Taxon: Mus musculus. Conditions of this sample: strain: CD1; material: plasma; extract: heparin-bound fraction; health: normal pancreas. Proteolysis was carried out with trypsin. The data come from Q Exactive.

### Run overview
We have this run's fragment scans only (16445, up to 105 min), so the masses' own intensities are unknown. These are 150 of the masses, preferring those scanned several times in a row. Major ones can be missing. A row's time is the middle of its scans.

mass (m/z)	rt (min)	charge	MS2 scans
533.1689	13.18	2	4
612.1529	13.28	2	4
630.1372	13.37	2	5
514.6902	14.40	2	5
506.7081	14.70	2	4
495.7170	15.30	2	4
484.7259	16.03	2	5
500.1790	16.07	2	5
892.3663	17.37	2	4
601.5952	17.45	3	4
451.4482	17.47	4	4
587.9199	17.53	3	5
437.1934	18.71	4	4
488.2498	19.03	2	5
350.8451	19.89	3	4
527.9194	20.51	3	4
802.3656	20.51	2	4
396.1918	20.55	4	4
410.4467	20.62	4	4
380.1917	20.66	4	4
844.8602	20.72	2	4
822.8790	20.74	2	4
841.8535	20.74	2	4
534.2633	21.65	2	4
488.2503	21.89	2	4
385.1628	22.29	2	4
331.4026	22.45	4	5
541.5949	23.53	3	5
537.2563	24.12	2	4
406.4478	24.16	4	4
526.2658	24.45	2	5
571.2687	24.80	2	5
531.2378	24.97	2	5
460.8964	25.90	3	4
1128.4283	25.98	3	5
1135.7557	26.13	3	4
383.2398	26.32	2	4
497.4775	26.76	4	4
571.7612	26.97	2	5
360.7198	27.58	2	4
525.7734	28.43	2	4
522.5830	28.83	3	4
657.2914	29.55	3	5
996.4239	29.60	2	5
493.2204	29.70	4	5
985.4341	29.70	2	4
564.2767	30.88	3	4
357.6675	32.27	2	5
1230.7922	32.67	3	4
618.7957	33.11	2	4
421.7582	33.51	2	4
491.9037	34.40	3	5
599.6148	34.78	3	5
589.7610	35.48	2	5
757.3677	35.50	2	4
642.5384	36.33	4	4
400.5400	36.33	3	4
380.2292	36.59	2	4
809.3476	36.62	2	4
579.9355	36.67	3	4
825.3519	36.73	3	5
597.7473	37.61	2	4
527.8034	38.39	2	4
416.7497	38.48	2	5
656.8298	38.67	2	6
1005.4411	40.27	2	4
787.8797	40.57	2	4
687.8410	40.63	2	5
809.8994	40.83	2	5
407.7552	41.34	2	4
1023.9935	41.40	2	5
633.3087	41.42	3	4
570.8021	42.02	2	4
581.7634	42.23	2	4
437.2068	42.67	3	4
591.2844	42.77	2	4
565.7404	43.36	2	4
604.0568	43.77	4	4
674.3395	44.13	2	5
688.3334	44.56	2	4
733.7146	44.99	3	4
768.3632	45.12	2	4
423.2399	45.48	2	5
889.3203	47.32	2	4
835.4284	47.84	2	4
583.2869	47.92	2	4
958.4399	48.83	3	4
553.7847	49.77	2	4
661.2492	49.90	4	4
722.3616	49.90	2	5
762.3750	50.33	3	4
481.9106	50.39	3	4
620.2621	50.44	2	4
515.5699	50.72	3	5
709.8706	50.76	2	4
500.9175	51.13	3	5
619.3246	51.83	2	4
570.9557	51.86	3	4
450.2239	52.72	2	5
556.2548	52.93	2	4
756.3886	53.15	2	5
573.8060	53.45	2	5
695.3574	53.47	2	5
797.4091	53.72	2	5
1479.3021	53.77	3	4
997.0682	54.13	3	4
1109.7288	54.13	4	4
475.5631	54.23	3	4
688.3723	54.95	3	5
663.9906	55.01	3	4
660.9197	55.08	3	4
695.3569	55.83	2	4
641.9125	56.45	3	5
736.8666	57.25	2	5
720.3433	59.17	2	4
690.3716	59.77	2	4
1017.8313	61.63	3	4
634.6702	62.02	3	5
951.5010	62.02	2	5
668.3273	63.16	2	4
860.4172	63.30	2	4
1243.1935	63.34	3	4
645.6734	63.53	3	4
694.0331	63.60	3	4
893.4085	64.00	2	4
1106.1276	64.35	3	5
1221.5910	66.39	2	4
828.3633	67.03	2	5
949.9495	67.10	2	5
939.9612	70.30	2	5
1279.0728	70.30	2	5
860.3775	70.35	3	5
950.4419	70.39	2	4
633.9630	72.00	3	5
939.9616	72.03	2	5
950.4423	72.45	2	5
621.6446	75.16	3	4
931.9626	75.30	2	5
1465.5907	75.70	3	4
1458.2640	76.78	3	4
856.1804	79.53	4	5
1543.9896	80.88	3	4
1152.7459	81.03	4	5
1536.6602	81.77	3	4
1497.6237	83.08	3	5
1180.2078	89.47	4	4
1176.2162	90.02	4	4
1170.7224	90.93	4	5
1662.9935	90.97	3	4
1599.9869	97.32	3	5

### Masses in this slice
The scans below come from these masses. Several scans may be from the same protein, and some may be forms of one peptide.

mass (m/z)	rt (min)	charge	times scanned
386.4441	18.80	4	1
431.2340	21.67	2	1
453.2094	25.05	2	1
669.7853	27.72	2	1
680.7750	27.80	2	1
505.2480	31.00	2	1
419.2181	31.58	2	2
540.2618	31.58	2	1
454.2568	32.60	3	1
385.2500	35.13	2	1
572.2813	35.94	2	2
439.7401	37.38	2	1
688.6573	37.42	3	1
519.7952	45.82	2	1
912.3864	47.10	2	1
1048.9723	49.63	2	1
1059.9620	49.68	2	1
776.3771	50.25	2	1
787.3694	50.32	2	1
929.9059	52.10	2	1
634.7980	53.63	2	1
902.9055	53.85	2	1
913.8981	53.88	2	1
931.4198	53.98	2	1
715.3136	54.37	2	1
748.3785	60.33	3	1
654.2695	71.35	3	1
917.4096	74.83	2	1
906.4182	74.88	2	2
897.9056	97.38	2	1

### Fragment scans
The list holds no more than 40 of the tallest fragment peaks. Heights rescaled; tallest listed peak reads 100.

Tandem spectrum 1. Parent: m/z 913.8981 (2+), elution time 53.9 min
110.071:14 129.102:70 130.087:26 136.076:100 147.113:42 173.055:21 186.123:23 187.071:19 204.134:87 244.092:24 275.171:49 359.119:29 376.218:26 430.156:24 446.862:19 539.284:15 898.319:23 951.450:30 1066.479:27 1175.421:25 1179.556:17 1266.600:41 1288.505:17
Sequence: GDADAMSLDGGYIYTAGK, carrying a sodium ion in place of a proton (+21.982 Da) at an undetermined site 90%
Fragment annotation:
110.071 14 unassigned
129.102 70 y1-H2O
130.087 26 y1-NH3
136.076 100 immonium Y
147.113 42 y1
173.055 21 b2
186.123 23 y2-H2O
187.071 19 int DA
204.134 87 y2
244.092 24 b3
275.171 49 y3
359.119 29 b4
376.218 26 y4
430.156 24 b5
446.862 19 unassigned
539.284 15 y5
898.319 23 b9
951.450 30 unassigned
1066.479 27 y10
1175.421 25 b12
1179.556 17 y11
1266.600 41 y12
1288.505 17 b13

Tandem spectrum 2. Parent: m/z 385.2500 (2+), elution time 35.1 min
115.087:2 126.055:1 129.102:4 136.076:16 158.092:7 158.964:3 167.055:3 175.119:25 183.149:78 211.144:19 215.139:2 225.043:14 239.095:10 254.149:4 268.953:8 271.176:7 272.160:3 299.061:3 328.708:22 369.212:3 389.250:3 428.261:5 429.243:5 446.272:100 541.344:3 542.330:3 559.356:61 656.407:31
Sequence: IPIGTLR 99%
Fragment annotation:
115.087 2 unassigned
126.055 1 unassigned
129.102 4 unassigned
136.076 16 unassigned
158.092 7 y1-NH3
158.964 3 unassigned
167.055 3 unassigned
175.119 25 y1
183.149 78 a2
211.144 19 b2
215.139 2 int TL
225.043 14 unassigned
239.095 10 unassigned
254.149 4 int IGT-H2O
268.953 8 unassigned
271.176 7 y2-NH3
272.160 3 int IGT
299.061 3 unassigned
328.708 22 y6²⁺
369.212 3 int PIGT
389.250 3 y3
428.261 5 y4-H2O
429.243 5 y4-NH3
446.272 100 y4
541.344 3 y5-H2O
542.330 3 y5-NH3
559.356 61 y5
656.407 31 y6

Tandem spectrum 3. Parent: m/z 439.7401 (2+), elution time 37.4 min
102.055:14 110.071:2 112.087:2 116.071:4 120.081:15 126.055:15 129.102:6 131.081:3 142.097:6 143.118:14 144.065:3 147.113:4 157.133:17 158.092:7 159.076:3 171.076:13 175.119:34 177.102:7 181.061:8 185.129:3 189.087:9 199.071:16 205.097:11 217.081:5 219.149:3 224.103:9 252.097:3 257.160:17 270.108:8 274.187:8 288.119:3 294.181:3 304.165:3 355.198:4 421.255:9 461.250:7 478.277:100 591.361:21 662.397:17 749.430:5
Sequence: ESAIGFVR 99%
Fragment annotation:
102.055 14 a1
110.071 2 unassigned
112.087 2 immonium R-NH3
116.071 4 unassigned
120.081 15 immonium F
126.055 15 unassigned
129.102 6 unassigned
131.081 3 int SA-CO
142.097 6 unassigned
143.118 14 unassigned
144.065 3 unassigned
147.113 4 unassigned
157.133 17 int AI-CO
158.092 7 y1-NH3
159.076 3 int SA
171.076 13 unassigned
175.119 34 y1
177.102 7 int GF-CO
181.061 8 unassigned
185.129 3 int AI
189.087 9 a2
199.071 16 b2-H2O
205.097 11 int GF
217.081 5 b2
219.149 3 unassigned
224.103 9 unassigned
252.097 3 unassigned
257.160 17 y2-NH3
270.108 8 b3-H2O
274.187 8 y2
288.119 3 b3
294.181 3 unassigned
304.165 3 int GFV
355.198 4 unassigned
421.255 9 y3
461.250 7 y4-NH3
478.277 100 y4
591.361 21 y5
662.397 17 y6
749.430 5 y7

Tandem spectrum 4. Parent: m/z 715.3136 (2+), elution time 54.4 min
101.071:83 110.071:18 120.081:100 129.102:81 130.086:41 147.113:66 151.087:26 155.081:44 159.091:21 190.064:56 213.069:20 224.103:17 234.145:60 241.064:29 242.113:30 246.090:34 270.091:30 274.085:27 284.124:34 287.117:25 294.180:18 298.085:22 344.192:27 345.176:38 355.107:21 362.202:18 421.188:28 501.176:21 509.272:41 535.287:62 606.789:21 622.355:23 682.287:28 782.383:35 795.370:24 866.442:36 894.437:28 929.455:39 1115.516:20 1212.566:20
Sequence: [Carbamidomethyl]-C[Carbamidomethyl]PGEFC[Carbamidomethyl]LFQSK 75%
Fragment annotation:
101.071 83 immonium Q
110.071 18 unassigned
120.081 100 immonium F
129.102 81 y1-H2O
130.086 41 y1-NH3
147.113 66 y1
151.087 26 unassigned
155.081 44 int PG
159.091 21 unassigned
190.064 56 a1
213.069 20 unassigned
224.103 17 unassigned
234.145 60 y2
241.064 29 unassigned
242.113 30 unassigned
246.090 34 unassigned
270.091 30 unassigned
274.085 27 unassigned
284.124 34 int PGE
287.117 25 a2
294.180 18 unassigned
298.085 22 unassigned
344.192 27 y3-H2O
345.176 38 y3-NH3
355.107 21 unassigned
362.202 18 y3
421.188 28 int FC[Carbamidomethyl]L
501.176 21 b4
509.272 41 y4
535.287 62 unassigned
606.789 21 y10²⁺
622.355 23 y5
682.287 28 unassigned
782.383 35 y6
795.370 24 unassigned
866.442 36 unassigned
894.437 28 unassigned
929.455 39 y7
1115.516 20 y9
1212.566 20 y10

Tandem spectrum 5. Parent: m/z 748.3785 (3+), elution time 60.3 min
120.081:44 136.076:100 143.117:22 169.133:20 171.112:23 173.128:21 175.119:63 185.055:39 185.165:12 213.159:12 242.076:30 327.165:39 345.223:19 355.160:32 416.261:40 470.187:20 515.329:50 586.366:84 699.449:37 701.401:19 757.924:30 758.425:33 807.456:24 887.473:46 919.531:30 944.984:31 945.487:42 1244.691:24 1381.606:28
Sequence: SN[Ammonia-loss]GLDC[Carbamidomethyl]VNRPVEGYLAVAAVR 75%
Fragment annotation:
120.081 44 unassigned
136.076 100 immonium Y
143.117 22 int GL-CO
169.133 20 unassigned
171.112 23 int GL
173.128 21 unassigned
175.119 63 y1
185.055 39 b2
185.165 12 unassigned
213.159 12 unassigned
242.076 30 b3
327.165 39 a4
345.223 19 y3
355.160 32 b4
416.261 40 y4
470.187 20 b5
515.329 50 y5
586.366 84 y6
699.449 37 y7
701.401 19 unassigned
757.924 30 y14²⁺
758.425 33 y14²⁺ 13C
807.456 24 y15²⁺
887.473 46 y16²⁺
919.531 30 y9
944.984 31 y17²⁺
945.487 42 y17²⁺ 13C
1244.691 24 y12
1381.606 28 b13

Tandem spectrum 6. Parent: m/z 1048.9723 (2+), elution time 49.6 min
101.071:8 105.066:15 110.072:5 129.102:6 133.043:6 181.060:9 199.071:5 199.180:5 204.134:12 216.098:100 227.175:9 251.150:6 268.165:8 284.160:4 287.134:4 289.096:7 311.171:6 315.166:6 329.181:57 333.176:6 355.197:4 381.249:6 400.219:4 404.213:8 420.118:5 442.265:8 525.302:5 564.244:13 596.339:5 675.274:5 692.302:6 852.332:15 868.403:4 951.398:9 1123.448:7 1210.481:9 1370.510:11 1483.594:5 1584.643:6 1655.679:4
Sequence: SQLLATLC[Carbamidomethyl]SGDVC[Carbamidomethyl]QC[Carbamidomethyl]AEGK 99%
Fragment annotation:
101.071 8 immonium Q
105.066 15 unassigned
110.072 5 unassigned
129.102 6 y1-H2O
133.043 6 immonium C(cam)
181.060 9 unassigned
199.071 5 b2-NH3
199.180 5 int LL-CO
204.134 12 y2
216.098 100 b2
227.175 9 int LL
251.150 6 unassigned
268.165 8 unassigned
284.160 4 unassigned
287.134 4 unassigned
289.096 7 int C[Carbamidomethyl]Q
311.171 6 b3-H2O
315.166 6 y3-H2O
329.181 57 b3
333.176 6 y3
355.197 4 unassigned
381.249 6 unassigned
400.219 4 unassigned
404.213 8 y4
420.118 5 int C[Carbamidomethyl]SGD
442.265 8 b4
525.302 5 unassigned
564.244 13 y5
596.339 5 b6-H2O
675.274 5 y6-NH3
692.302 6 y6
852.332 15 y7
868.403 4 unassigned
951.398 9 y8
1123.448 7 y10
1210.481 9 y11
1370.510 11 y12
1483.594 5 y13
1584.643 6 y14
1655.679 4 y15

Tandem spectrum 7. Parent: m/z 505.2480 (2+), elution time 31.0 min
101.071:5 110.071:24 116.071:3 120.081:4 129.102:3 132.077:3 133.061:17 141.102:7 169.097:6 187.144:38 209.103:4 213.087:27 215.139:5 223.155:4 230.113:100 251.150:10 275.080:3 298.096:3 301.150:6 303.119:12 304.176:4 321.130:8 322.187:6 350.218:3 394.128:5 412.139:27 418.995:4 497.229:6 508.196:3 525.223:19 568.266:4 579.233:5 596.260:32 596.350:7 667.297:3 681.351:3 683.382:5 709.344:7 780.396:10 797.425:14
Sequence: NC[Carbamidomethyl]HLAIAPN 99%
Fragment annotation:
101.071 5 unassigned
110.071 24 immonium H
116.071 3 unassigned
120.081 4 unassigned
129.102 3 unassigned
132.077 3 unassigned
133.061 17 y1
141.102 7 int AP-CO
169.097 6 int AP
187.144 38 unassigned
209.103 4 unassigned
213.087 27 y2-NH3
215.139 5 unassigned
223.155 4 int HL-CO
230.113 100 y2
251.150 10 int HL
275.080 3 b2
298.096 3 int C[Carbamidomethyl]H
301.150 6 y3
303.119 12 unassigned
304.176 4 unassigned
321.130 8 unassigned
322.187 6 int HLA
350.218 3 unassigned
394.128 5 b3-H2O
412.139 27 b3
418.995 4 unassigned
497.229 6 a4
508.196 3 b4-NH3
525.223 19 b4
568.266 4 a5
579.233 5 b5-NH3
596.260 32 b5
596.350 7 unassigned
667.297 3 unassigned
681.351 3 a6
683.382 5 unassigned
709.344 7 b6
780.396 10 unassigned
797.425 14 unassigned

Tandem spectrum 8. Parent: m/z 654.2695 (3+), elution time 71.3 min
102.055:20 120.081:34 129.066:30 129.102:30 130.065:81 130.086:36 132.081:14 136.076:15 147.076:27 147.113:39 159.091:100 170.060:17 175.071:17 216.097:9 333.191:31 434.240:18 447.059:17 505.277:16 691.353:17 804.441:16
Sequence: unknown

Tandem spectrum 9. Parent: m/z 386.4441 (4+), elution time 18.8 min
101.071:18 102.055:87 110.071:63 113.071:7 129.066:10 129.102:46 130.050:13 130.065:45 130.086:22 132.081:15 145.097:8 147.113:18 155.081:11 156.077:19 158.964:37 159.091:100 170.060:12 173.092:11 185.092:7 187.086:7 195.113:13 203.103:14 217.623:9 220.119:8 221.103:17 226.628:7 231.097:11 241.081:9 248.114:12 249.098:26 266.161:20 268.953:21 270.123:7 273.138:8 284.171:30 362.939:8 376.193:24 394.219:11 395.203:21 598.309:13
Sequence: no confident match

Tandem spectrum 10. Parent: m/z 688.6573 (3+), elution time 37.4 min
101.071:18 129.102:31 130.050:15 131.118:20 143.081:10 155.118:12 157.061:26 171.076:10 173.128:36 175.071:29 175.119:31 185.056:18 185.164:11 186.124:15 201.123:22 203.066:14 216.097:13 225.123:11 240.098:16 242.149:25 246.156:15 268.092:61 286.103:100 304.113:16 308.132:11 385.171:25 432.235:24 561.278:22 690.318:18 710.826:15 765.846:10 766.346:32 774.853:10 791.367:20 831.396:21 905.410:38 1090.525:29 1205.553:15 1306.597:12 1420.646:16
Sequence: DSTVLQNTDGKNTEEWAR 99%
Fragment annotation:
101.071 18 immonium Q
129.102 31 unassigned
130.050 15 unassigned
131.118 20 unassigned
143.081 10 unassigned
155.118 12 unassigned
157.061 26 unassigned
171.076 10 unassigned
173.128 36 int TV-CO
175.071 29 a2
175.119 31 y1
185.056 18 b2-H2O
185.164 11 unassigned
186.124 15 int GK
201.123 22 int TV
203.066 14 b2
216.097 13 int NT
225.123 11 unassigned
240.098 16 unassigned
242.149 25 int LQ
246.156 15 y2
268.092 61 unassigned
286.103 100 b3-H2O
304.113 16 b3
308.132 11 unassigned
385.171 25 b4-H2O
432.235 24 y3
561.278 22 y4
690.318 18 y5
710.826 15 y12²⁺
765.846 10 y13-H2O²⁺
766.346 32 y13-NH3²⁺
774.853 10 y13²⁺
791.367 20 y6
831.396 21 y14²⁺
905.410 38 y7
1090.525 29 y9
1205.553 15 y10
1306.597 12 y11
1420.646 16 y12

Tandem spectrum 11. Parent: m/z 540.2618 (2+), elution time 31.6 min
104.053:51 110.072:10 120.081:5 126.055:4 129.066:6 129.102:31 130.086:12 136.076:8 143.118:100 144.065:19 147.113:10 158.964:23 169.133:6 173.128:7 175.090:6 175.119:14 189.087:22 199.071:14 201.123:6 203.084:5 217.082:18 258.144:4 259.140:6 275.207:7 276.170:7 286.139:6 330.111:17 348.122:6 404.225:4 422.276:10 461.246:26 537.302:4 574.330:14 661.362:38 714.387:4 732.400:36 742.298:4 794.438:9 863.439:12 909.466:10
Sequence: DTMASIGQTR 99%
Fragment annotation:
104.053 51 immonium M
110.072 10 unassigned
120.081 5 unassigned
126.055 4 unassigned
129.066 6 unassigned
129.102 31 unassigned
130.086 12 unassigned
136.076 8 unassigned
143.118 100 unassigned
144.065 19 unassigned
147.113 10 unassigned
158.964 23 unassigned
169.133 6 unassigned
173.128 7 int SI-CO
175.090 6 int MA-CO
175.119 14 y1
189.087 22 a2
199.071 14 b2-H2O
201.123 6 int SI
203.084 5 int MA
217.082 18 b2
258.144 4 int SIG
259.140 6 y2-NH3
275.207 7 unassigned
276.170 7 y2
286.139 6 unassigned
330.111 17 b3-H2O
348.122 6 b3
404.225 4 y3
422.276 10 unassigned
461.246 26 y4
537.302 4 unassigned
574.330 14 y5
661.362 38 y6
714.387 4 y7-H2O
732.400 36 y7
742.298 4 unassigned
794.438 9 unassigned
863.439 12 y8
909.466 10 unassigned

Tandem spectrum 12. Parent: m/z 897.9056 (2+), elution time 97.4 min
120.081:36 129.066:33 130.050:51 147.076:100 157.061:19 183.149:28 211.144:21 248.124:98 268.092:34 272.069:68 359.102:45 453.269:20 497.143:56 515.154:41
Sequence: [Gln->pyro-Glu]-QC[Carbamidomethyl]SSSPLLEAC[Carbamidomethyl]AFLTQ 90%
Fragment annotation:
120.081 36 immonium F
129.066 33 y1-H2O
130.050 51 y1-NH3
147.076 100 y1
157.061 19 unassigned
183.149 28 int PL-CO
211.144 21 int PL
248.124 98 y2
268.092 34 unassigned
272.069 68 b2
359.102 45 b3
453.269 20 int PLLE
497.143 56 unassigned
515.154 41 b5-H2O

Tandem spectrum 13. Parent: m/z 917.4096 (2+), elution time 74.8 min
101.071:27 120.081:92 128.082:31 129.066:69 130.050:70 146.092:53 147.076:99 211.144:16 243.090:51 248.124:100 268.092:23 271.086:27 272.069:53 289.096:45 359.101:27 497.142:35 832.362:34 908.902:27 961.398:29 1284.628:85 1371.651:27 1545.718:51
Sequence: QC[Carbamidomethyl]SSSPLLEAC[Carbamidomethyl]AFLTQ, carrying a sodium ion in place of a proton (+21.982 Da) at an undetermined site 40%
Fragment annotation:
101.071 27 a1
120.081 92 immonium F
128.082 31 unassigned
129.066 69 y1-H2O
130.050 70 y1-NH3
146.092 53 unassigned
147.076 99 y1
211.144 16 int PL
243.090 51 unassigned
248.124 100 y2
268.092 23 unassigned
271.086 27 b2-H2O
272.069 53 b2-NH3
289.096 45 b2
359.101 27 b3-NH3
497.142 35 unassigned
832.362 34 unassigned
908.902 27 parent-NH3²⁺
961.398 29 y8
1284.628 85 y11
1371.651 27 y12
1545.718 51 y14

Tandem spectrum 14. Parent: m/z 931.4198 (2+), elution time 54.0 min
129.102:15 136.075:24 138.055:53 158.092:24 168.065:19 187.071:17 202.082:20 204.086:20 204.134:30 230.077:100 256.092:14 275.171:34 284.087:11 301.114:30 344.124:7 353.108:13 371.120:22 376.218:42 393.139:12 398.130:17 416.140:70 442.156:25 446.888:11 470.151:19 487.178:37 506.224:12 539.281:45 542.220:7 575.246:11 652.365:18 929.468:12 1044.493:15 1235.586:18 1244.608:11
Relative to scan 1, the neutral mass is about 35.04 Da heavier. Recurring here: that scan's y2, y3, y4 and y5.
Sequence: [Carbamidomethyl]-GDADAMSLDGGYIYTAGK 65%
Fragment annotation:
129.102 15 y1-H2O
136.075 24 immonium Y
138.055 53 unassigned
158.092 24 unassigned
168.065 19 unassigned
187.071 17 int DA
202.082 20 a2
204.086 20 unassigned
204.134 30 y2
230.077 100 b2
256.092 14 unassigned
275.171 34 y3
284.087 11 unassigned
301.114 30 b3
344.124 7 unassigned
353.108 13 unassigned
371.120 22 unassigned
376.218 42 y4
393.139 12 int DGGY
398.130 17 b4-H2O
416.140 70 b4
442.156 25 unassigned
446.888 11 unassigned
470.151 19 unassigned
487.178 37 b5
506.224 12 unassigned
539.281 45 y5
542.220 7 unassigned
575.246 11 unassigned
652.365 18 y6
929.468 12 y9
1044.493 15 y10
1235.586 18 unassigned
1244.608 11 y12

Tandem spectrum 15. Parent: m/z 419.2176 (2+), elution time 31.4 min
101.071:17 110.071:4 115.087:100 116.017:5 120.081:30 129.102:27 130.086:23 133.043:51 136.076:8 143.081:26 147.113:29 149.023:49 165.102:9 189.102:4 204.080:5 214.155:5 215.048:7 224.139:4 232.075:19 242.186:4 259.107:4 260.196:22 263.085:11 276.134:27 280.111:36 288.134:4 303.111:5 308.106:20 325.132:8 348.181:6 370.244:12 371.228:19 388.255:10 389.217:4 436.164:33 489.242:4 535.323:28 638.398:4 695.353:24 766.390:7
Sequence: AAC[Carbamidomethyl]FQLK 99%
Fragment annotation:
101.071 17 immonium Q
110.071 4 unassigned
115.087 100 a2
116.017 5 unassigned
120.081 30 immonium F
129.102 27 y1-H2O
130.086 23 y1-NH3
133.043 51 immonium C(cam)
136.076 8 unassigned
143.081 26 b2
147.113 29 y1
149.023 49 unassigned
165.102 9 unassigned
189.102 4 unassigned
204.080 5 int AC[Carbamidomethyl]-CO
214.155 5 unassigned
215.048 7 unassigned
224.139 4 unassigned
232.075 19 int AC[Carbamidomethyl]
242.186 4 y2-H2O
259.107 4 unassigned
260.196 22 y2
263.085 11 unassigned
276.134 27 int FQ
280.111 36 int C[Carbamidomethyl]F-CO
288.134 4 unassigned
303.111 5 b3
308.106 20 int C[Carbamidomethyl]F
325.132 8 unassigned
348.181 6 y5²⁺
370.244 12 y3-H2O
371.228 19 y3-NH3
388.255 10 y3
389.217 4 int FQL
436.164 33 int C[Carbamidomethyl]FQ
489.242 4 unassigned
535.323 28 y4
638.398 4 unassigned
695.353 24 y5
766.390 7 y6

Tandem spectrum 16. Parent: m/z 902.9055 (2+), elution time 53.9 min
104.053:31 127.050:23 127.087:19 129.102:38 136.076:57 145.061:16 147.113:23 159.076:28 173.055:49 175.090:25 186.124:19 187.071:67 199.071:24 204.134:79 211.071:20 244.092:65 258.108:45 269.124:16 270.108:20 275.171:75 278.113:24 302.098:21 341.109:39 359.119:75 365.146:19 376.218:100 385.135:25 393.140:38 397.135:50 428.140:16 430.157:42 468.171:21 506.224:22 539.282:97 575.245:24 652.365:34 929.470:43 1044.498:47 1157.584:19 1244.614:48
Relative to scan 1, the neutral mass is about 21.99 Da lighter. Shared peaks include that scan's b3, b4, b5, y1, y2, y3, y4 and y5. Shifted by that mass: scan 1's y10 to 1044.498, y11 to 1157.584, y12 to 1244.614.
Sequence: GDADAMSLDGGYIYTAGK 99%
Fragment annotation:
104.053 31 immonium M
127.050 23 unassigned
127.087 19 unassigned
129.102 38 y1-H2O
136.076 57 immonium Y
145.061 16 a2
147.113 23 y1
159.076 28 int DA-CO
173.055 49 b2
175.090 25 unassigned
186.124 19 y2-H2O
187.071 67 int DA
199.071 24 unassigned
204.134 79 y2
211.071 20 unassigned
244.092 65 b3
258.108 45 int ADA
269.124 16 unassigned
270.108 20 unassigned
275.171 75 y3
278.113 24 int GGY
302.098 21 int DAD
341.109 39 b4-H2O
359.119 75 b4
365.146 19 unassigned
376.218 100 y4
385.135 25 unassigned
393.140 38 int DGGY
397.135 50 unassigned
428.140 16 unassigned
430.157 42 b5
468.171 21 unassigned
506.224 22 unassigned
539.282 97 y5
575.245 24 unassigned
652.365 34 y6
929.470 43 y9
1044.498 47 y10
1157.584 19 y11
1244.614 48 y12

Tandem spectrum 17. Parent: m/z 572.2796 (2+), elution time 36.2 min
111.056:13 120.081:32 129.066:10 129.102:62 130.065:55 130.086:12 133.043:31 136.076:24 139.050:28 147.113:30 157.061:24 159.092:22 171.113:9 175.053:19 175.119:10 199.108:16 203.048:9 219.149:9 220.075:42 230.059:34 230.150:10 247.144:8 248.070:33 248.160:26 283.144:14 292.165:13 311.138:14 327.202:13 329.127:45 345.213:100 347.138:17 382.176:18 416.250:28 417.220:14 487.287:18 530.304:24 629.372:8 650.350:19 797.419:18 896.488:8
Sequence: C[Carbamidomethyl]SVFYAAPTK 99%
Fragment annotation:
111.056 13 unassigned
120.081 32 immonium F
129.066 10 unassigned
129.102 62 y1-H2O
130.065 55 unassigned
130.086 12 y1-NH3
133.043 31 a1
136.076 24 immonium Y
139.050 28 unassigned
147.113 30 y1
157.061 24 unassigned
159.092 22 unassigned
171.113 9 int PT-CO
175.053 19 unassigned
175.119 10 unassigned
199.108 16 int PT
203.048 9 unassigned
219.149 9 int VF-CO
220.075 42 a2
230.059 34 b2-H2O
230.150 10 y2-H2O
247.144 8 int VF
248.070 33 b2
248.160 26 y2
283.144 14 int FY-CO
292.165 13 unassigned
311.138 14 int FY
327.202 13 y3-H2O
329.127 45 b3-H2O
345.213 100 y3
347.138 17 b3
382.176 18 int FYA
416.250 28 y4
417.220 14 unassigned
487.287 18 y5
530.304 24 unassigned
629.372 8 unassigned
650.350 19 y6
797.419 18 y7
896.488 8 y8

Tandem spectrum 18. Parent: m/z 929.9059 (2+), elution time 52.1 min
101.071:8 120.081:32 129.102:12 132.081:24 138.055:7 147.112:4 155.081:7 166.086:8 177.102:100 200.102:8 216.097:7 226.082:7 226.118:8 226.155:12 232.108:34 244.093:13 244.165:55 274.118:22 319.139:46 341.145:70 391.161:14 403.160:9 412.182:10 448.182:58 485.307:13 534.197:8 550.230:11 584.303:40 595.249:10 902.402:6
Sequence: [Carbamidomethyl]-FNEFFSQSC[Carbamidomethyl]APGADPK 40%
Fragment annotation:
101.071 8 immonium Q
120.081 32 immonium F
129.102 12 y1-H2O
132.081 24 unassigned
138.055 7 unassigned
147.112 4 y1
155.081 7 int PG
166.086 8 unassigned
177.102 100 a1
200.102 8 unassigned
216.097 7 int SQ
226.082 7 int NE-H2O
226.118 8 int APG
226.155 12 y2-H2O
232.108 34 unassigned
244.093 13 int NE
244.165 55 y2
274.118 22 unassigned
319.139 46 b2
341.145 70 int PGAD
391.161 14 int NEF
403.160 9 unassigned
412.182 10 unassigned
448.182 58 b3
485.307 13 unassigned
534.197 8 unassigned
550.230 11 unassigned
584.303 40 y6
595.249 10 b4
902.402 6 y9

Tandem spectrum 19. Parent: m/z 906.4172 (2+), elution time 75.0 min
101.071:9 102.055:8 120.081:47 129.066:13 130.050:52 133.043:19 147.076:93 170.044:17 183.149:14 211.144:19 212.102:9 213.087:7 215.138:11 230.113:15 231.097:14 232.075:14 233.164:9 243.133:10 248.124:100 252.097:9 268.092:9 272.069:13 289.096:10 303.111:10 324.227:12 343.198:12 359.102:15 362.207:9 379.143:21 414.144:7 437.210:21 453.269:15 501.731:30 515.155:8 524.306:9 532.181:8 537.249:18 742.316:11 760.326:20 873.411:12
Relative to scan 12, the neutral mass is about 17.02 Da heavier. Recurring here: scan 12's y1 and y2. Moved by the same mass: scan 12's b2 to 289.096.
Sequence: QC[Carbamidomethyl]SSSPLLEAC[Carbamidomethyl]AFLTQ 90%
Fragment annotation:
101.071 9 a1
102.055 8 immonium E
120.081 47 immonium F
129.066 13 y1-H2O
130.050 52 y1-NH3
133.043 19 immonium C(cam)
147.076 93 y1
170.044 17 unassigned
183.149 14 int PL-CO
211.144 19 int PL
212.102 9 unassigned
213.087 7 unassigned
215.138 11 int LT
230.113 15 y2-H2O
231.097 14 y2-NH3
232.075 14 int AC[Carbamidomethyl]
233.164 9 unassigned
243.133 10 int LE
248.124 100 y2
252.097 9 unassigned
268.092 9 unassigned
272.069 13 b2-NH3
289.096 10 b2
303.111 10 int AC[Carbamidomethyl]A
324.227 12 int PLL
343.198 12 y3-H2O
359.102 15 b3-NH3
362.207 9 int FLT
379.143 21 int C[Carbamidomethyl]AF
414.144 7 unassigned
437.210 21 unassigned
453.269 15 int PLLE
501.731 30 unassigned
515.155 8 unassigned
524.306 9 int PLLEA
532.181 8 b5-H2O
537.249 18 unassigned
742.316 11 b7-H2O
760.326 20 b7
873.411 12 b8

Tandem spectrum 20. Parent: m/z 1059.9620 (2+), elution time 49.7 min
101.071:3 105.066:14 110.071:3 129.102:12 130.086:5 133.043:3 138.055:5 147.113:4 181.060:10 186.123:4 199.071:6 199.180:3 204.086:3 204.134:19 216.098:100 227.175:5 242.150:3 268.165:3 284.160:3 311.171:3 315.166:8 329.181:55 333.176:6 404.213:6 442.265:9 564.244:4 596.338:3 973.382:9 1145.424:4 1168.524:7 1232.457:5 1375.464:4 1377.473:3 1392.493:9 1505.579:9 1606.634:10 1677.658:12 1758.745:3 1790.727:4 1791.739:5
Compared with scan 6, this peptide measures about 21.98 Da heavier. The peaks in common include scan 6's b2, b3, b4, y2, y3, y4 and y5. Shifted by that mass: that scan's y10 to 1145.424, y11 to 1232.457, y12 to 1392.493, y13 to 1505.579, y14 to 1606.634.
Sequence: SQLLATLC[Carbamidomethyl]SGDVC[Carbamidomethyl]QC[Carbamidomethyl]AEGK + a sodium ion in place of a proton (+21.982 Da) (site open) 90%
Fragment annotation:
101.071 3 immonium Q
105.066 14 unassigned
110.071 3 unassigned
129.102 12 y1-H2O
130.086 5 y1-NH3
133.043 3 immonium C(cam)
138.055 5 unassigned
147.113 4 y1
181.060 10 unassigned
186.123 4 y2-H2O
199.071 6 b2-NH3
199.180 3 int LL-CO
204.086 3 unassigned
204.134 19 y2
216.098 100 b2
227.175 5 int LL
242.150 3 int QL
268.165 3 unassigned
284.160 3 unassigned
311.171 3 b3-H2O
315.166 8 y3-H2O
329.181 55 b3
333.176 6 y3
404.213 6 y4
442.265 9 b4
564.244 4 y5
596.338 3 b6-H2O
973.382 9 unassigned
1145.424 4 y10
1168.524 7 b11
1232.457 5 y11
1375.464 4 y12-NH3
1377.473 3 unassigned
1392.493 9 y12
1505.579 9 y13
1606.634 10 y14
1677.658 12 y15
1758.745 3 unassigned
1790.727 4 unassigned
1791.739 5 unassigned

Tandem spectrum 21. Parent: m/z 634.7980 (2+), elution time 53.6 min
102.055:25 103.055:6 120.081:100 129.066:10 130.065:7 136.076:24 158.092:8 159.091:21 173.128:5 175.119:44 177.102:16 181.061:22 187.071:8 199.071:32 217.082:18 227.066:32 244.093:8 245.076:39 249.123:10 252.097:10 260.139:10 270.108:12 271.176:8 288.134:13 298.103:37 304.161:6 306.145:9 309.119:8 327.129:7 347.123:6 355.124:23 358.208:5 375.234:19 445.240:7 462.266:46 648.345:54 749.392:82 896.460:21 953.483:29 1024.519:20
Sequence: EDAGFTWSSLR 99%
Fragment annotation:
102.055 25 a1
103.055 6 unassigned
120.081 100 immonium F
129.066 10 int AG
130.065 7 unassigned
136.076 24 unassigned
158.092 8 y1-NH3
159.091 21 immonium W
173.128 5 unassigned
175.119 44 y1
177.102 16 unassigned
181.061 22 unassigned
187.071 8 int DA
199.071 32 unassigned
217.082 18 a2
227.066 32 b2-H2O
244.093 8 int DAG
245.076 39 b2
249.123 10 int FT
252.097 10 unassigned
260.139 10 int TW-CO
270.108 12 unassigned
271.176 8 y2-NH3
288.134 13 int TW
298.103 37 b3-H2O
304.161 6 unassigned
306.145 9 int GFT
309.119 8 unassigned
327.129 7 unassigned
347.123 6 unassigned
355.124 23 b4-H2O
358.208 5 y3-NH3
375.234 19 y3
445.240 7 y4-NH3
462.266 46 y4
648.345 54 y5
749.392 82 y6
896.460 21 y7
953.483 29 y8
1024.519 20 y9

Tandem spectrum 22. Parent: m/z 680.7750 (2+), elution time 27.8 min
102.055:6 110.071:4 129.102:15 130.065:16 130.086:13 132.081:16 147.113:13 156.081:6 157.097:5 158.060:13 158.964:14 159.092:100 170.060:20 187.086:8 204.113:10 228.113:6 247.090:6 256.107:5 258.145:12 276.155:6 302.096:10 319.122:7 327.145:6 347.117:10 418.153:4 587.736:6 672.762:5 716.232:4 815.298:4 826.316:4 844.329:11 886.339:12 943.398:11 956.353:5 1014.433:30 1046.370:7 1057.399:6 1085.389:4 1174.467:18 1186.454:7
Sequence: WC[Carbamidomethyl]AVSNSEEEK with a sodium ion in place of a proton (+21.982 Da); the site is not settled 90%
Fragment annotation:
102.055 6 immonium E
110.071 4 unassigned
129.102 15 y1-H2O
130.065 16 unassigned
130.086 13 y1-NH3
132.081 16 unassigned
147.113 13 y1
156.081 6 unassigned
157.097 5 unassigned
158.060 13 unassigned
158.964 14 unassigned
159.092 100 immonium W
170.060 20 unassigned
187.086 8 unassigned
204.113 10 unassigned
228.113 6 unassigned
247.090 6 unassigned
256.107 5 unassigned
258.145 12 y2-H2O
276.155 6 y2
302.096 10 unassigned
319.122 7 a2
327.145 6 unassigned
347.117 10 b2
418.153 4 b3
587.736 6 y10²⁺
672.762 5 unassigned
716.232 4 unassigned
815.298 4 unassigned
826.316 4 y7-H2O
844.329 11 y7
886.339 12 unassigned
943.398 11 y8
956.353 5 b8
1014.433 30 y9
1046.370 7 unassigned
1057.399 6 a9
1085.389 4 b9
1174.467 18 y10
1186.454 7 unassigned

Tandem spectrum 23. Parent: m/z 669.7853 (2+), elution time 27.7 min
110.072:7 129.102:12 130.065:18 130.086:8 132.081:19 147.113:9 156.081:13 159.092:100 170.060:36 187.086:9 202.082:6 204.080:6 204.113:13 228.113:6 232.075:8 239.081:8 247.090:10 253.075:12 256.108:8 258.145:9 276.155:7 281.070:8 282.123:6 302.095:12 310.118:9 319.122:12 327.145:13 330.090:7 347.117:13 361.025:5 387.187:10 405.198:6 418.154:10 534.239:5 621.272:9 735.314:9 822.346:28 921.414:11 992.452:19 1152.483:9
Compared with scan 22, this peptide measures about 21.98 Da lighter. Recurring here: scan 22's b2, b3, y1 and y2. Shifted by that mass: that scan's y7 to 822.346, y8 to 921.414, y9 to 992.452, y10 to 1152.483.
Sequence: WC[Carbamidomethyl]AVSNSEEEK 99%
Fragment annotation:
110.072 7 unassigned
129.102 12 y1-H2O
130.065 18 unassigned
130.086 8 y1-NH3
132.081 19 unassigned
147.113 9 y1
156.081 13 unassigned
159.092 100 immonium W
170.060 36 unassigned
187.086 9 unassigned
202.082 6 int SN
204.080 6 int C[Carbamidomethyl]A-CO
204.113 13 unassigned
228.113 6 unassigned
232.075 8 int C[Carbamidomethyl]A
239.081 8 unassigned
247.090 10 unassigned
253.075 12 unassigned
256.108 8 unassigned
258.145 9 y2-H2O
276.155 7 y2
281.070 8 unassigned
282.123 6 unassigned
302.095 12 unassigned
310.118 9 unassigned
319.122 12 a2
327.145 13 unassigned
330.090 7 unassigned
347.117 13 b2
361.025 5 unassigned
387.187 10 y3-H2O
405.198 6 y3
418.154 10 b3
534.239 5 y4
621.272 9 y5
735.314 9 y6
822.346 28 y7
921.414 11 y8
992.452 19 y9
1152.483 9 y10

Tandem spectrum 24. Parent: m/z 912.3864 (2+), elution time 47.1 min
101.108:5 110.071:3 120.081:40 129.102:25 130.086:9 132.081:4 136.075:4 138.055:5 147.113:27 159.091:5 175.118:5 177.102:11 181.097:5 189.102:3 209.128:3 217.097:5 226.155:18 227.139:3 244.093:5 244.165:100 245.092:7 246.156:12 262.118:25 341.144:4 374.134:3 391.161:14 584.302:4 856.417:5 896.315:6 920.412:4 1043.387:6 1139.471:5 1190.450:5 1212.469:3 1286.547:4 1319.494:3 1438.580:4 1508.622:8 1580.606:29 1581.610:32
Sequence: FNEFFSQSC[Carbamidomethyl]APGADPK and a sodium ion in place of a proton (+21.982 Da), position not fixed by the fragments 40%
Fragment annotation:
101.108 5 immonium K
110.071 3 unassigned
120.081 40 immonium F
129.102 25 y1-H2O
130.086 9 y1-NH3
132.081 4 unassigned
136.075 4 unassigned
138.055 5 unassigned
147.113 27 y1
159.091 5 unassigned
175.118 5 unassigned
177.102 11 unassigned
181.097 5 unassigned
189.102 3 unassigned
209.128 3 unassigned
217.097 5 unassigned
226.155 18 y2-H2O
227.139 3 y2-NH3
244.093 5 int NE
244.165 100 y2
245.092 7 b2-NH3
246.156 12 unassigned
262.118 25 b2
341.144 4 unassigned
374.134 3 b3-NH3
391.161 14 b3
584.302 4 unassigned
856.417 5 unassigned
896.315 6 unassigned
920.412 4 unassigned
1043.387 6 unassigned
1139.471 5 y11
1190.450 5 unassigned
1212.469 3 unassigned
1286.547 4 y12
1319.494 3 unassigned
1438.580 4 unassigned
1508.622 8 unassigned
1580.606 29 b14
1581.610 32 b14 13C

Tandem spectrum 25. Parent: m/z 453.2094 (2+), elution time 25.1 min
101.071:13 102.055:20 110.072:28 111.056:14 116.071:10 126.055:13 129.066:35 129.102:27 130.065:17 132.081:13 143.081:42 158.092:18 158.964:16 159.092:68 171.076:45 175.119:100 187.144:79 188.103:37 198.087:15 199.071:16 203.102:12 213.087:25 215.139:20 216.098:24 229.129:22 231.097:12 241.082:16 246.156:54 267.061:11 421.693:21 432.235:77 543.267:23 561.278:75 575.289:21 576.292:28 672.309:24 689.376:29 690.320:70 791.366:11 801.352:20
Against scan 10, this peptide measures about 1158.55 Da lighter. Recurring here: scan 10's y1, y2, y3, y4, y5 and y6.
Sequence: NTEEWAR 99%
Fragment annotation:
101.071 13 unassigned
102.055 20 immonium E
110.072 28 unassigned
111.056 14 unassigned
116.071 10 unassigned
126.055 13 unassigned
129.066 35 unassigned
129.102 27 unassigned
130.065 17 unassigned
132.081 13 unassigned
143.081 42 unassigned
158.092 18 y1-NH3
158.964 16 unassigned
159.092 68 immonium W
171.076 45 unassigned
175.119 100 y1
187.144 79 unassigned
188.103 37 a2
198.087 15 b2-H2O
199.071 16 b2-NH3
203.102 12 int TE-CO
213.087 25 int TE-H2O
215.139 20 unassigned
216.098 24 b2
229.129 22 y2-NH3
231.097 12 int TE
241.082 16 unassigned
246.156 54 y2
267.061 11 unassigned
421.693 21 unassigned
432.235 77 y3
543.267 23 y4-H2O
561.278 75 y4
575.289 21 unassigned
576.292 28 unassigned
672.309 24 y5-H2O
689.376 29 unassigned
690.320 70 y5
791.366 11 y6
801.352 20 unassigned

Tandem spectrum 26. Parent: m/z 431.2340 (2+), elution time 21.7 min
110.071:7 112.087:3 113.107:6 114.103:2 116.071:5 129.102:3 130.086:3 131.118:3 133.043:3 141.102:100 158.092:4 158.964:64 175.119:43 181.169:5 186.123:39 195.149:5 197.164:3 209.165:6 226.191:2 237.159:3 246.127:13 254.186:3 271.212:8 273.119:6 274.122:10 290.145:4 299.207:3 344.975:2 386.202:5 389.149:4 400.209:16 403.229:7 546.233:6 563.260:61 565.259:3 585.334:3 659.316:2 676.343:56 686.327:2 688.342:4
Sequence: KGLMAADR 80%
Fragment annotation:
110.071 7 unassigned
112.087 3 immonium R-NH3
113.107 6 unassigned
114.103 2 unassigned
116.071 5 unassigned
129.102 3 unassigned
130.086 3 unassigned
131.118 3 unassigned
133.043 3 unassigned
141.102 100 unassigned
158.092 4 y1-NH3
158.964 64 unassigned
175.119 43 y1
181.169 5 unassigned
186.123 39 b2
195.149 5 unassigned
197.164 3 unassigned
209.165 6 unassigned
226.191 2 unassigned
237.159 3 unassigned
246.127 13 unassigned
254.186 3 unassigned
271.212 8 a3
273.119 6 y2-NH3
274.122 10 int MAA
290.145 4 y2
299.207 3 b3
344.975 2 unassigned
386.202 5 unassigned
389.149 4 int MAAD
400.209 16 unassigned
403.229 7 unassigned
546.233 6 y5-NH3
563.260 61 y5
565.259 3 unassigned
585.334 3 unassigned
659.316 2 y6-NH3
676.343 56 y6
686.327 2 unassigned
688.342 4 unassigned

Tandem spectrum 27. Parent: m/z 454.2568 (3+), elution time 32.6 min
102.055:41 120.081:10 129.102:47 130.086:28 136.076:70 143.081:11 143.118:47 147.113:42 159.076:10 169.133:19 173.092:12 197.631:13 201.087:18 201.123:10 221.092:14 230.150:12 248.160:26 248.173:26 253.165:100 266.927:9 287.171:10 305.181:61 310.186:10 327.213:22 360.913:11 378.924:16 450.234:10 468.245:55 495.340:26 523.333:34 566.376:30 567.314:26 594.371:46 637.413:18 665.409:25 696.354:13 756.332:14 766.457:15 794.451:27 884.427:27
Sequence: [Carbamidomethyl]-LRPVAAEVYGTK 70%
Fragment annotation:
102.055 41 immonium E
120.081 10 unassigned
129.102 47 y1-H2O
130.086 28 y1-NH3
136.076 70 immonium Y
143.081 11 int AA
143.118 47 a1
147.113 42 y1
159.076 10 int GT
169.133 19 unassigned
173.092 12 int AE-CO
197.631 13 unassigned
201.087 18 int AE
201.123 10 unassigned
221.092 14 int YG
230.150 12 y2-H2O
248.160 26 y2
248.173 26 unassigned
253.165 100 b4-H2O²⁺
266.927 9 unassigned
287.171 10 y3-H2O
305.181 61 y3
310.186 10 b2-NH3
327.213 22 b2
360.913 11 unassigned
378.924 16 unassigned
450.234 10 y4-H2O
468.245 55 y4
495.340 26 a4
523.333 34 b4
566.376 30 a5
567.314 26 y5
594.371 46 b5
637.413 18 a6
665.409 25 b6
696.354 13 y6
756.332 14 unassigned
766.457 15 a7
794.451 27 b7
884.427 27 unassigned

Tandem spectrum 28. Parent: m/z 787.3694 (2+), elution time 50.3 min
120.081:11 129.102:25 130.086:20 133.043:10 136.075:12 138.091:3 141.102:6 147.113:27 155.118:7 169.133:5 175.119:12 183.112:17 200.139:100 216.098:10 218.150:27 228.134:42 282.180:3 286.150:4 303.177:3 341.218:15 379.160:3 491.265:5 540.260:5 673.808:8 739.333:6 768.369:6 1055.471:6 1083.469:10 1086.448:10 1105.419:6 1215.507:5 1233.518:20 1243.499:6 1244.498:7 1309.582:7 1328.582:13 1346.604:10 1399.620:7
Sequence: NLLFNDNTEC[Carbamidomethyl]LAK + a sodium ion in place of a proton (+21.982 Da) (site open) 90%
Fragment annotation:
120.081 11 immonium F
129.102 25 y1-H2O
130.086 20 y1-NH3
133.043 10 immonium C(cam)
136.075 12 unassigned
138.091 3 unassigned
141.102 6 unassigned
147.113 27 y1
155.118 7 unassigned
169.133 5 unassigned
175.119 12 unassigned
183.112 17 unassigned
200.139 100 a2
216.098 10 int NT
218.150 27 y2
228.134 42 b2
282.180 3 unassigned
286.150 4 unassigned
303.177 3 unassigned
341.218 15 b3
379.160 3 unassigned
491.265 5 y4
540.260 5 unassigned
673.808 8 y11²⁺
739.333 6 b6
768.369 6 unassigned
1055.471 6 a9
1083.469 10 b9
1086.448 10 y9
1105.419 6 unassigned
1215.507 5 y10-H2O
1233.518 20 y10
1243.499 6 b10
1244.498 7 b10 13C
1309.582 7 unassigned
1328.582 13 y11-H2O
1346.604 10 y11
1399.620 7 unassigned

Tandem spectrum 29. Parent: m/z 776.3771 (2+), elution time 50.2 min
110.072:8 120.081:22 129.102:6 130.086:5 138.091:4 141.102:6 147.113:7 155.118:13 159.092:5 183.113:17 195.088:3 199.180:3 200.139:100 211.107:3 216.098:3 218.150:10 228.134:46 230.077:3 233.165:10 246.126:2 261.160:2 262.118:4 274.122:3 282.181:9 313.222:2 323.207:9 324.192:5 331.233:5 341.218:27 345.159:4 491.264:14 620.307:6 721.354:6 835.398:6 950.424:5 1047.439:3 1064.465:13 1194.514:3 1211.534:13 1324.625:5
Relative to scan 28, this peptide measures about 21.98 Da lighter. The peaks in common include that scan's b2, b3, y1, y2 and y4. Moved by the same mass: scan 28's y9 to 1064.465, y10 to 1211.534, y11 to 1324.625.
Sequence: NLLFNDNTEC[Carbamidomethyl]LAK 99%
Fragment annotation:
110.072 8 unassigned
120.081 22 immonium F
129.102 6 y1-H2O
130.086 5 y1-NH3
138.091 4 unassigned
141.102 6 unassigned
147.113 7 y1
155.118 13 unassigned
159.092 5 unassigned
183.113 17 unassigned
195.088 3 unassigned
199.180 3 unassigned
200.139 100 a2
211.107 3 b2-NH3
216.098 3 int NT
218.150 10 y2
228.134 46 b2
230.077 3 int ND
233.165 10 int LF-CO
246.126 2 int C[Carbamidomethyl]L-CO
261.160 2 int LF
262.118 4 int FN
274.122 3 int C[Carbamidomethyl]L
282.181 9 unassigned
313.222 2 a3
323.207 9 b3-H2O
324.192 5 b3-NH3
331.233 5 y3
341.218 27 b3
345.159 4 int C[Carbamidomethyl]LA
491.264 14 y4
620.307 6 y5
721.354 6 y6
835.398 6 y7
950.424 5 y8
1047.439 3 y9-NH3
1064.465 13 y9
1194.514 3 y10-NH3
1211.534 13 y10
1324.625 5 y11

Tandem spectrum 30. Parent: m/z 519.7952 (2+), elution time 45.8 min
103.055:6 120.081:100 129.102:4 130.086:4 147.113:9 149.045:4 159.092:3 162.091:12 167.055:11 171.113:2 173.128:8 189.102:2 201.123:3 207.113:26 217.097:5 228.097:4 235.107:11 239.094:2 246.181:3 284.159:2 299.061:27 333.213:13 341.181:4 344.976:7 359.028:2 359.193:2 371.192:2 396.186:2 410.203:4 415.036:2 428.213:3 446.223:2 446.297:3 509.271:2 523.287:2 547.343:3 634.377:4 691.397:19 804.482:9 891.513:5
Sequence: FSLGSTISVK 99%
Fragment annotation:
103.055 6 unassigned
120.081 100 immonium F
129.102 4 y1-H2O
130.086 4 y1-NH3
147.113 9 y1
149.045 4 unassigned
159.092 3 unassigned
162.091 12 unassigned
167.055 11 unassigned
171.113 2 int LG
173.128 8 int SL-CO
189.102 2 unassigned
201.123 3 int SL
207.113 26 a2
217.097 5 b2-H2O
228.097 4 unassigned
235.107 11 b2
239.094 2 unassigned
246.181 3 y2
284.159 2 unassigned
299.061 27 unassigned
333.213 13 y3
341.181 4 unassigned
344.976 7 unassigned
359.028 2 unassigned
359.193 2 int LGST
371.192 2 unassigned
396.186 2 unassigned
410.203 4 unassigned
415.036 2 unassigned
428.213 3 unassigned
446.223 2 unassigned
446.297 3 y4
509.271 2 unassigned
523.287 2 unassigned
547.343 3 y5
634.377 4 y6
691.397 19 y7
804.482 9 y8
891.513 5 y9

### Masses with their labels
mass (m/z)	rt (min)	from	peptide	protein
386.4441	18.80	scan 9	unlabelled	-
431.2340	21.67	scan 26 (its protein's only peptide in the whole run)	KGLMAADR (uncertain)	Casp2, if the peptide is right (rests on one peptide)
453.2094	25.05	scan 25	NTEEWAR	Ltf
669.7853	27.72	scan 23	WC[Carbamidomethyl]AVSNSEEEK	Ltf
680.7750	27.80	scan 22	WC[Carbamidomethyl]AVSNSEEEK and a sodium ion in place of a proton (+21.982 Da), position not fixed by the fragments	Ltf
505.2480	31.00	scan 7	NC[Carbamidomethyl]HLAIAPN	Ltf
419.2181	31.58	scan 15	AAC[Carbamidomethyl]FQLK	C4b (or a close relative)
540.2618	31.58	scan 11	DTMASIGQTR	C4b (or a close relative)
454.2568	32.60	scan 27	[Carbamidomethyl]-LRPVAAEVYGTK (uncertain)	Ltf, if the peptide is right
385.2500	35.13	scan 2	IPIGTLR	Ltf (or a close relative)
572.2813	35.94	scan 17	C[Carbamidomethyl]SVFYAAPTK	C4b (or a close relative)
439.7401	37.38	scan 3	ESAIGFVR	Ltf
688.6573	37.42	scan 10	DSTVLQNTDGKNTEEWAR	Ltf
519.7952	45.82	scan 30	FSLGSTISVK	C4b (or a close relative)
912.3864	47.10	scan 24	FNEFFSQSC[Carbamidomethyl]APGADPK with a sodium ion in place of a proton (+21.982 Da) (unlocalised) (only a guess)	Ltf, if the peptide is right
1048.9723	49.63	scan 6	SQLLATLC[Carbamidomethyl]SGDVC[Carbamidomethyl]QC[Carbamidomethyl]AEGK	C4b (or a close relative)
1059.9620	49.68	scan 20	SQLLATLC[Carbamidomethyl]SGDVC[Carbamidomethyl]QC[Carbamidomethyl]AEGK with a sodium ion in place of a proton (+21.982 Da); the site is not settled	C4b (or a close relative)
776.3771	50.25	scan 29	NLLFNDNTEC[Carbamidomethyl]LAK	Ltf
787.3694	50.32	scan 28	NLLFNDNTEC[Carbamidomethyl]LAK with a sodium ion in place of a proton (+21.982 Da); the site is not settled	Ltf
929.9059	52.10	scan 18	[Carbamidomethyl]-FNEFFSQSC[Carbamidomethyl]APGADPK (only a guess)	Ltf, if the peptide is right
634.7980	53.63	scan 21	EDAGFTWSSLR	Ltf
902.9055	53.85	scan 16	GDADAMSLDGGYIYTAGK	Ltf
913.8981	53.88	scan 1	GDADAMSLDGGYIYTAGK plus a sodium ion in place of a proton (+21.982 Da), site not determined	Ltf
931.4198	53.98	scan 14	[Carbamidomethyl]-GDADAMSLDGGYIYTAGK (uncertain)	Ltf, if the peptide is right
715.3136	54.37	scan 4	[Carbamidomethyl]-C[Carbamidomethyl]PGEFC[Carbamidomethyl]LFQSK (uncertain)	Ltf, if the peptide is right
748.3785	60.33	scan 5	SN[Ammonia-loss]GLDC[Carbamidomethyl]VNRPVEGYLAVAAVR (uncertain)	Ltf, if the peptide is right
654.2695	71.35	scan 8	unlabelled	-
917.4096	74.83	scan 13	QC[Carbamidomethyl]SSSPLLEAC[Carbamidomethyl]AFLTQ with a sodium ion in place of a proton (+21.982 Da) (unlocalised) (only a guess)	Ltf, if the peptide is right
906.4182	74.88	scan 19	QC[Carbamidomethyl]SSSPLLEAC[Carbamidomethyl]AFLTQ	Ltf
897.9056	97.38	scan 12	[Gln->pyro-Glu]-QC[Carbamidomethyl]SSSPLLEAC[Carbamidomethyl]AFLTQ	Ltf

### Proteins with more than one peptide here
- Scans 1, 2, 3, 7, 10, 12, 16, 19, 21, 22, 23, 25, 28 and 29: 10 peptides of Lactotransferrin (Ltf, P08071). These scans cover residues 26-36, 145-151, 320-327, 405-422, 460-470, 563-580, 604-612, 656-668 and 692-707 of its 707 residues. 1 of the peptides could also come from a close relative. Scans 4, 5, 13, 14, 18, 24 and 27 may belong here too.
- Scans 6, 11, 15, 17, 20 and 30: 5 peptides of Complement C4-B (C4b, P01029). These scans cover residues 1356-1365, 1560-1588, 1650-1659 and 1719-1725 of its 1738 residues. Each could also come from a close relative.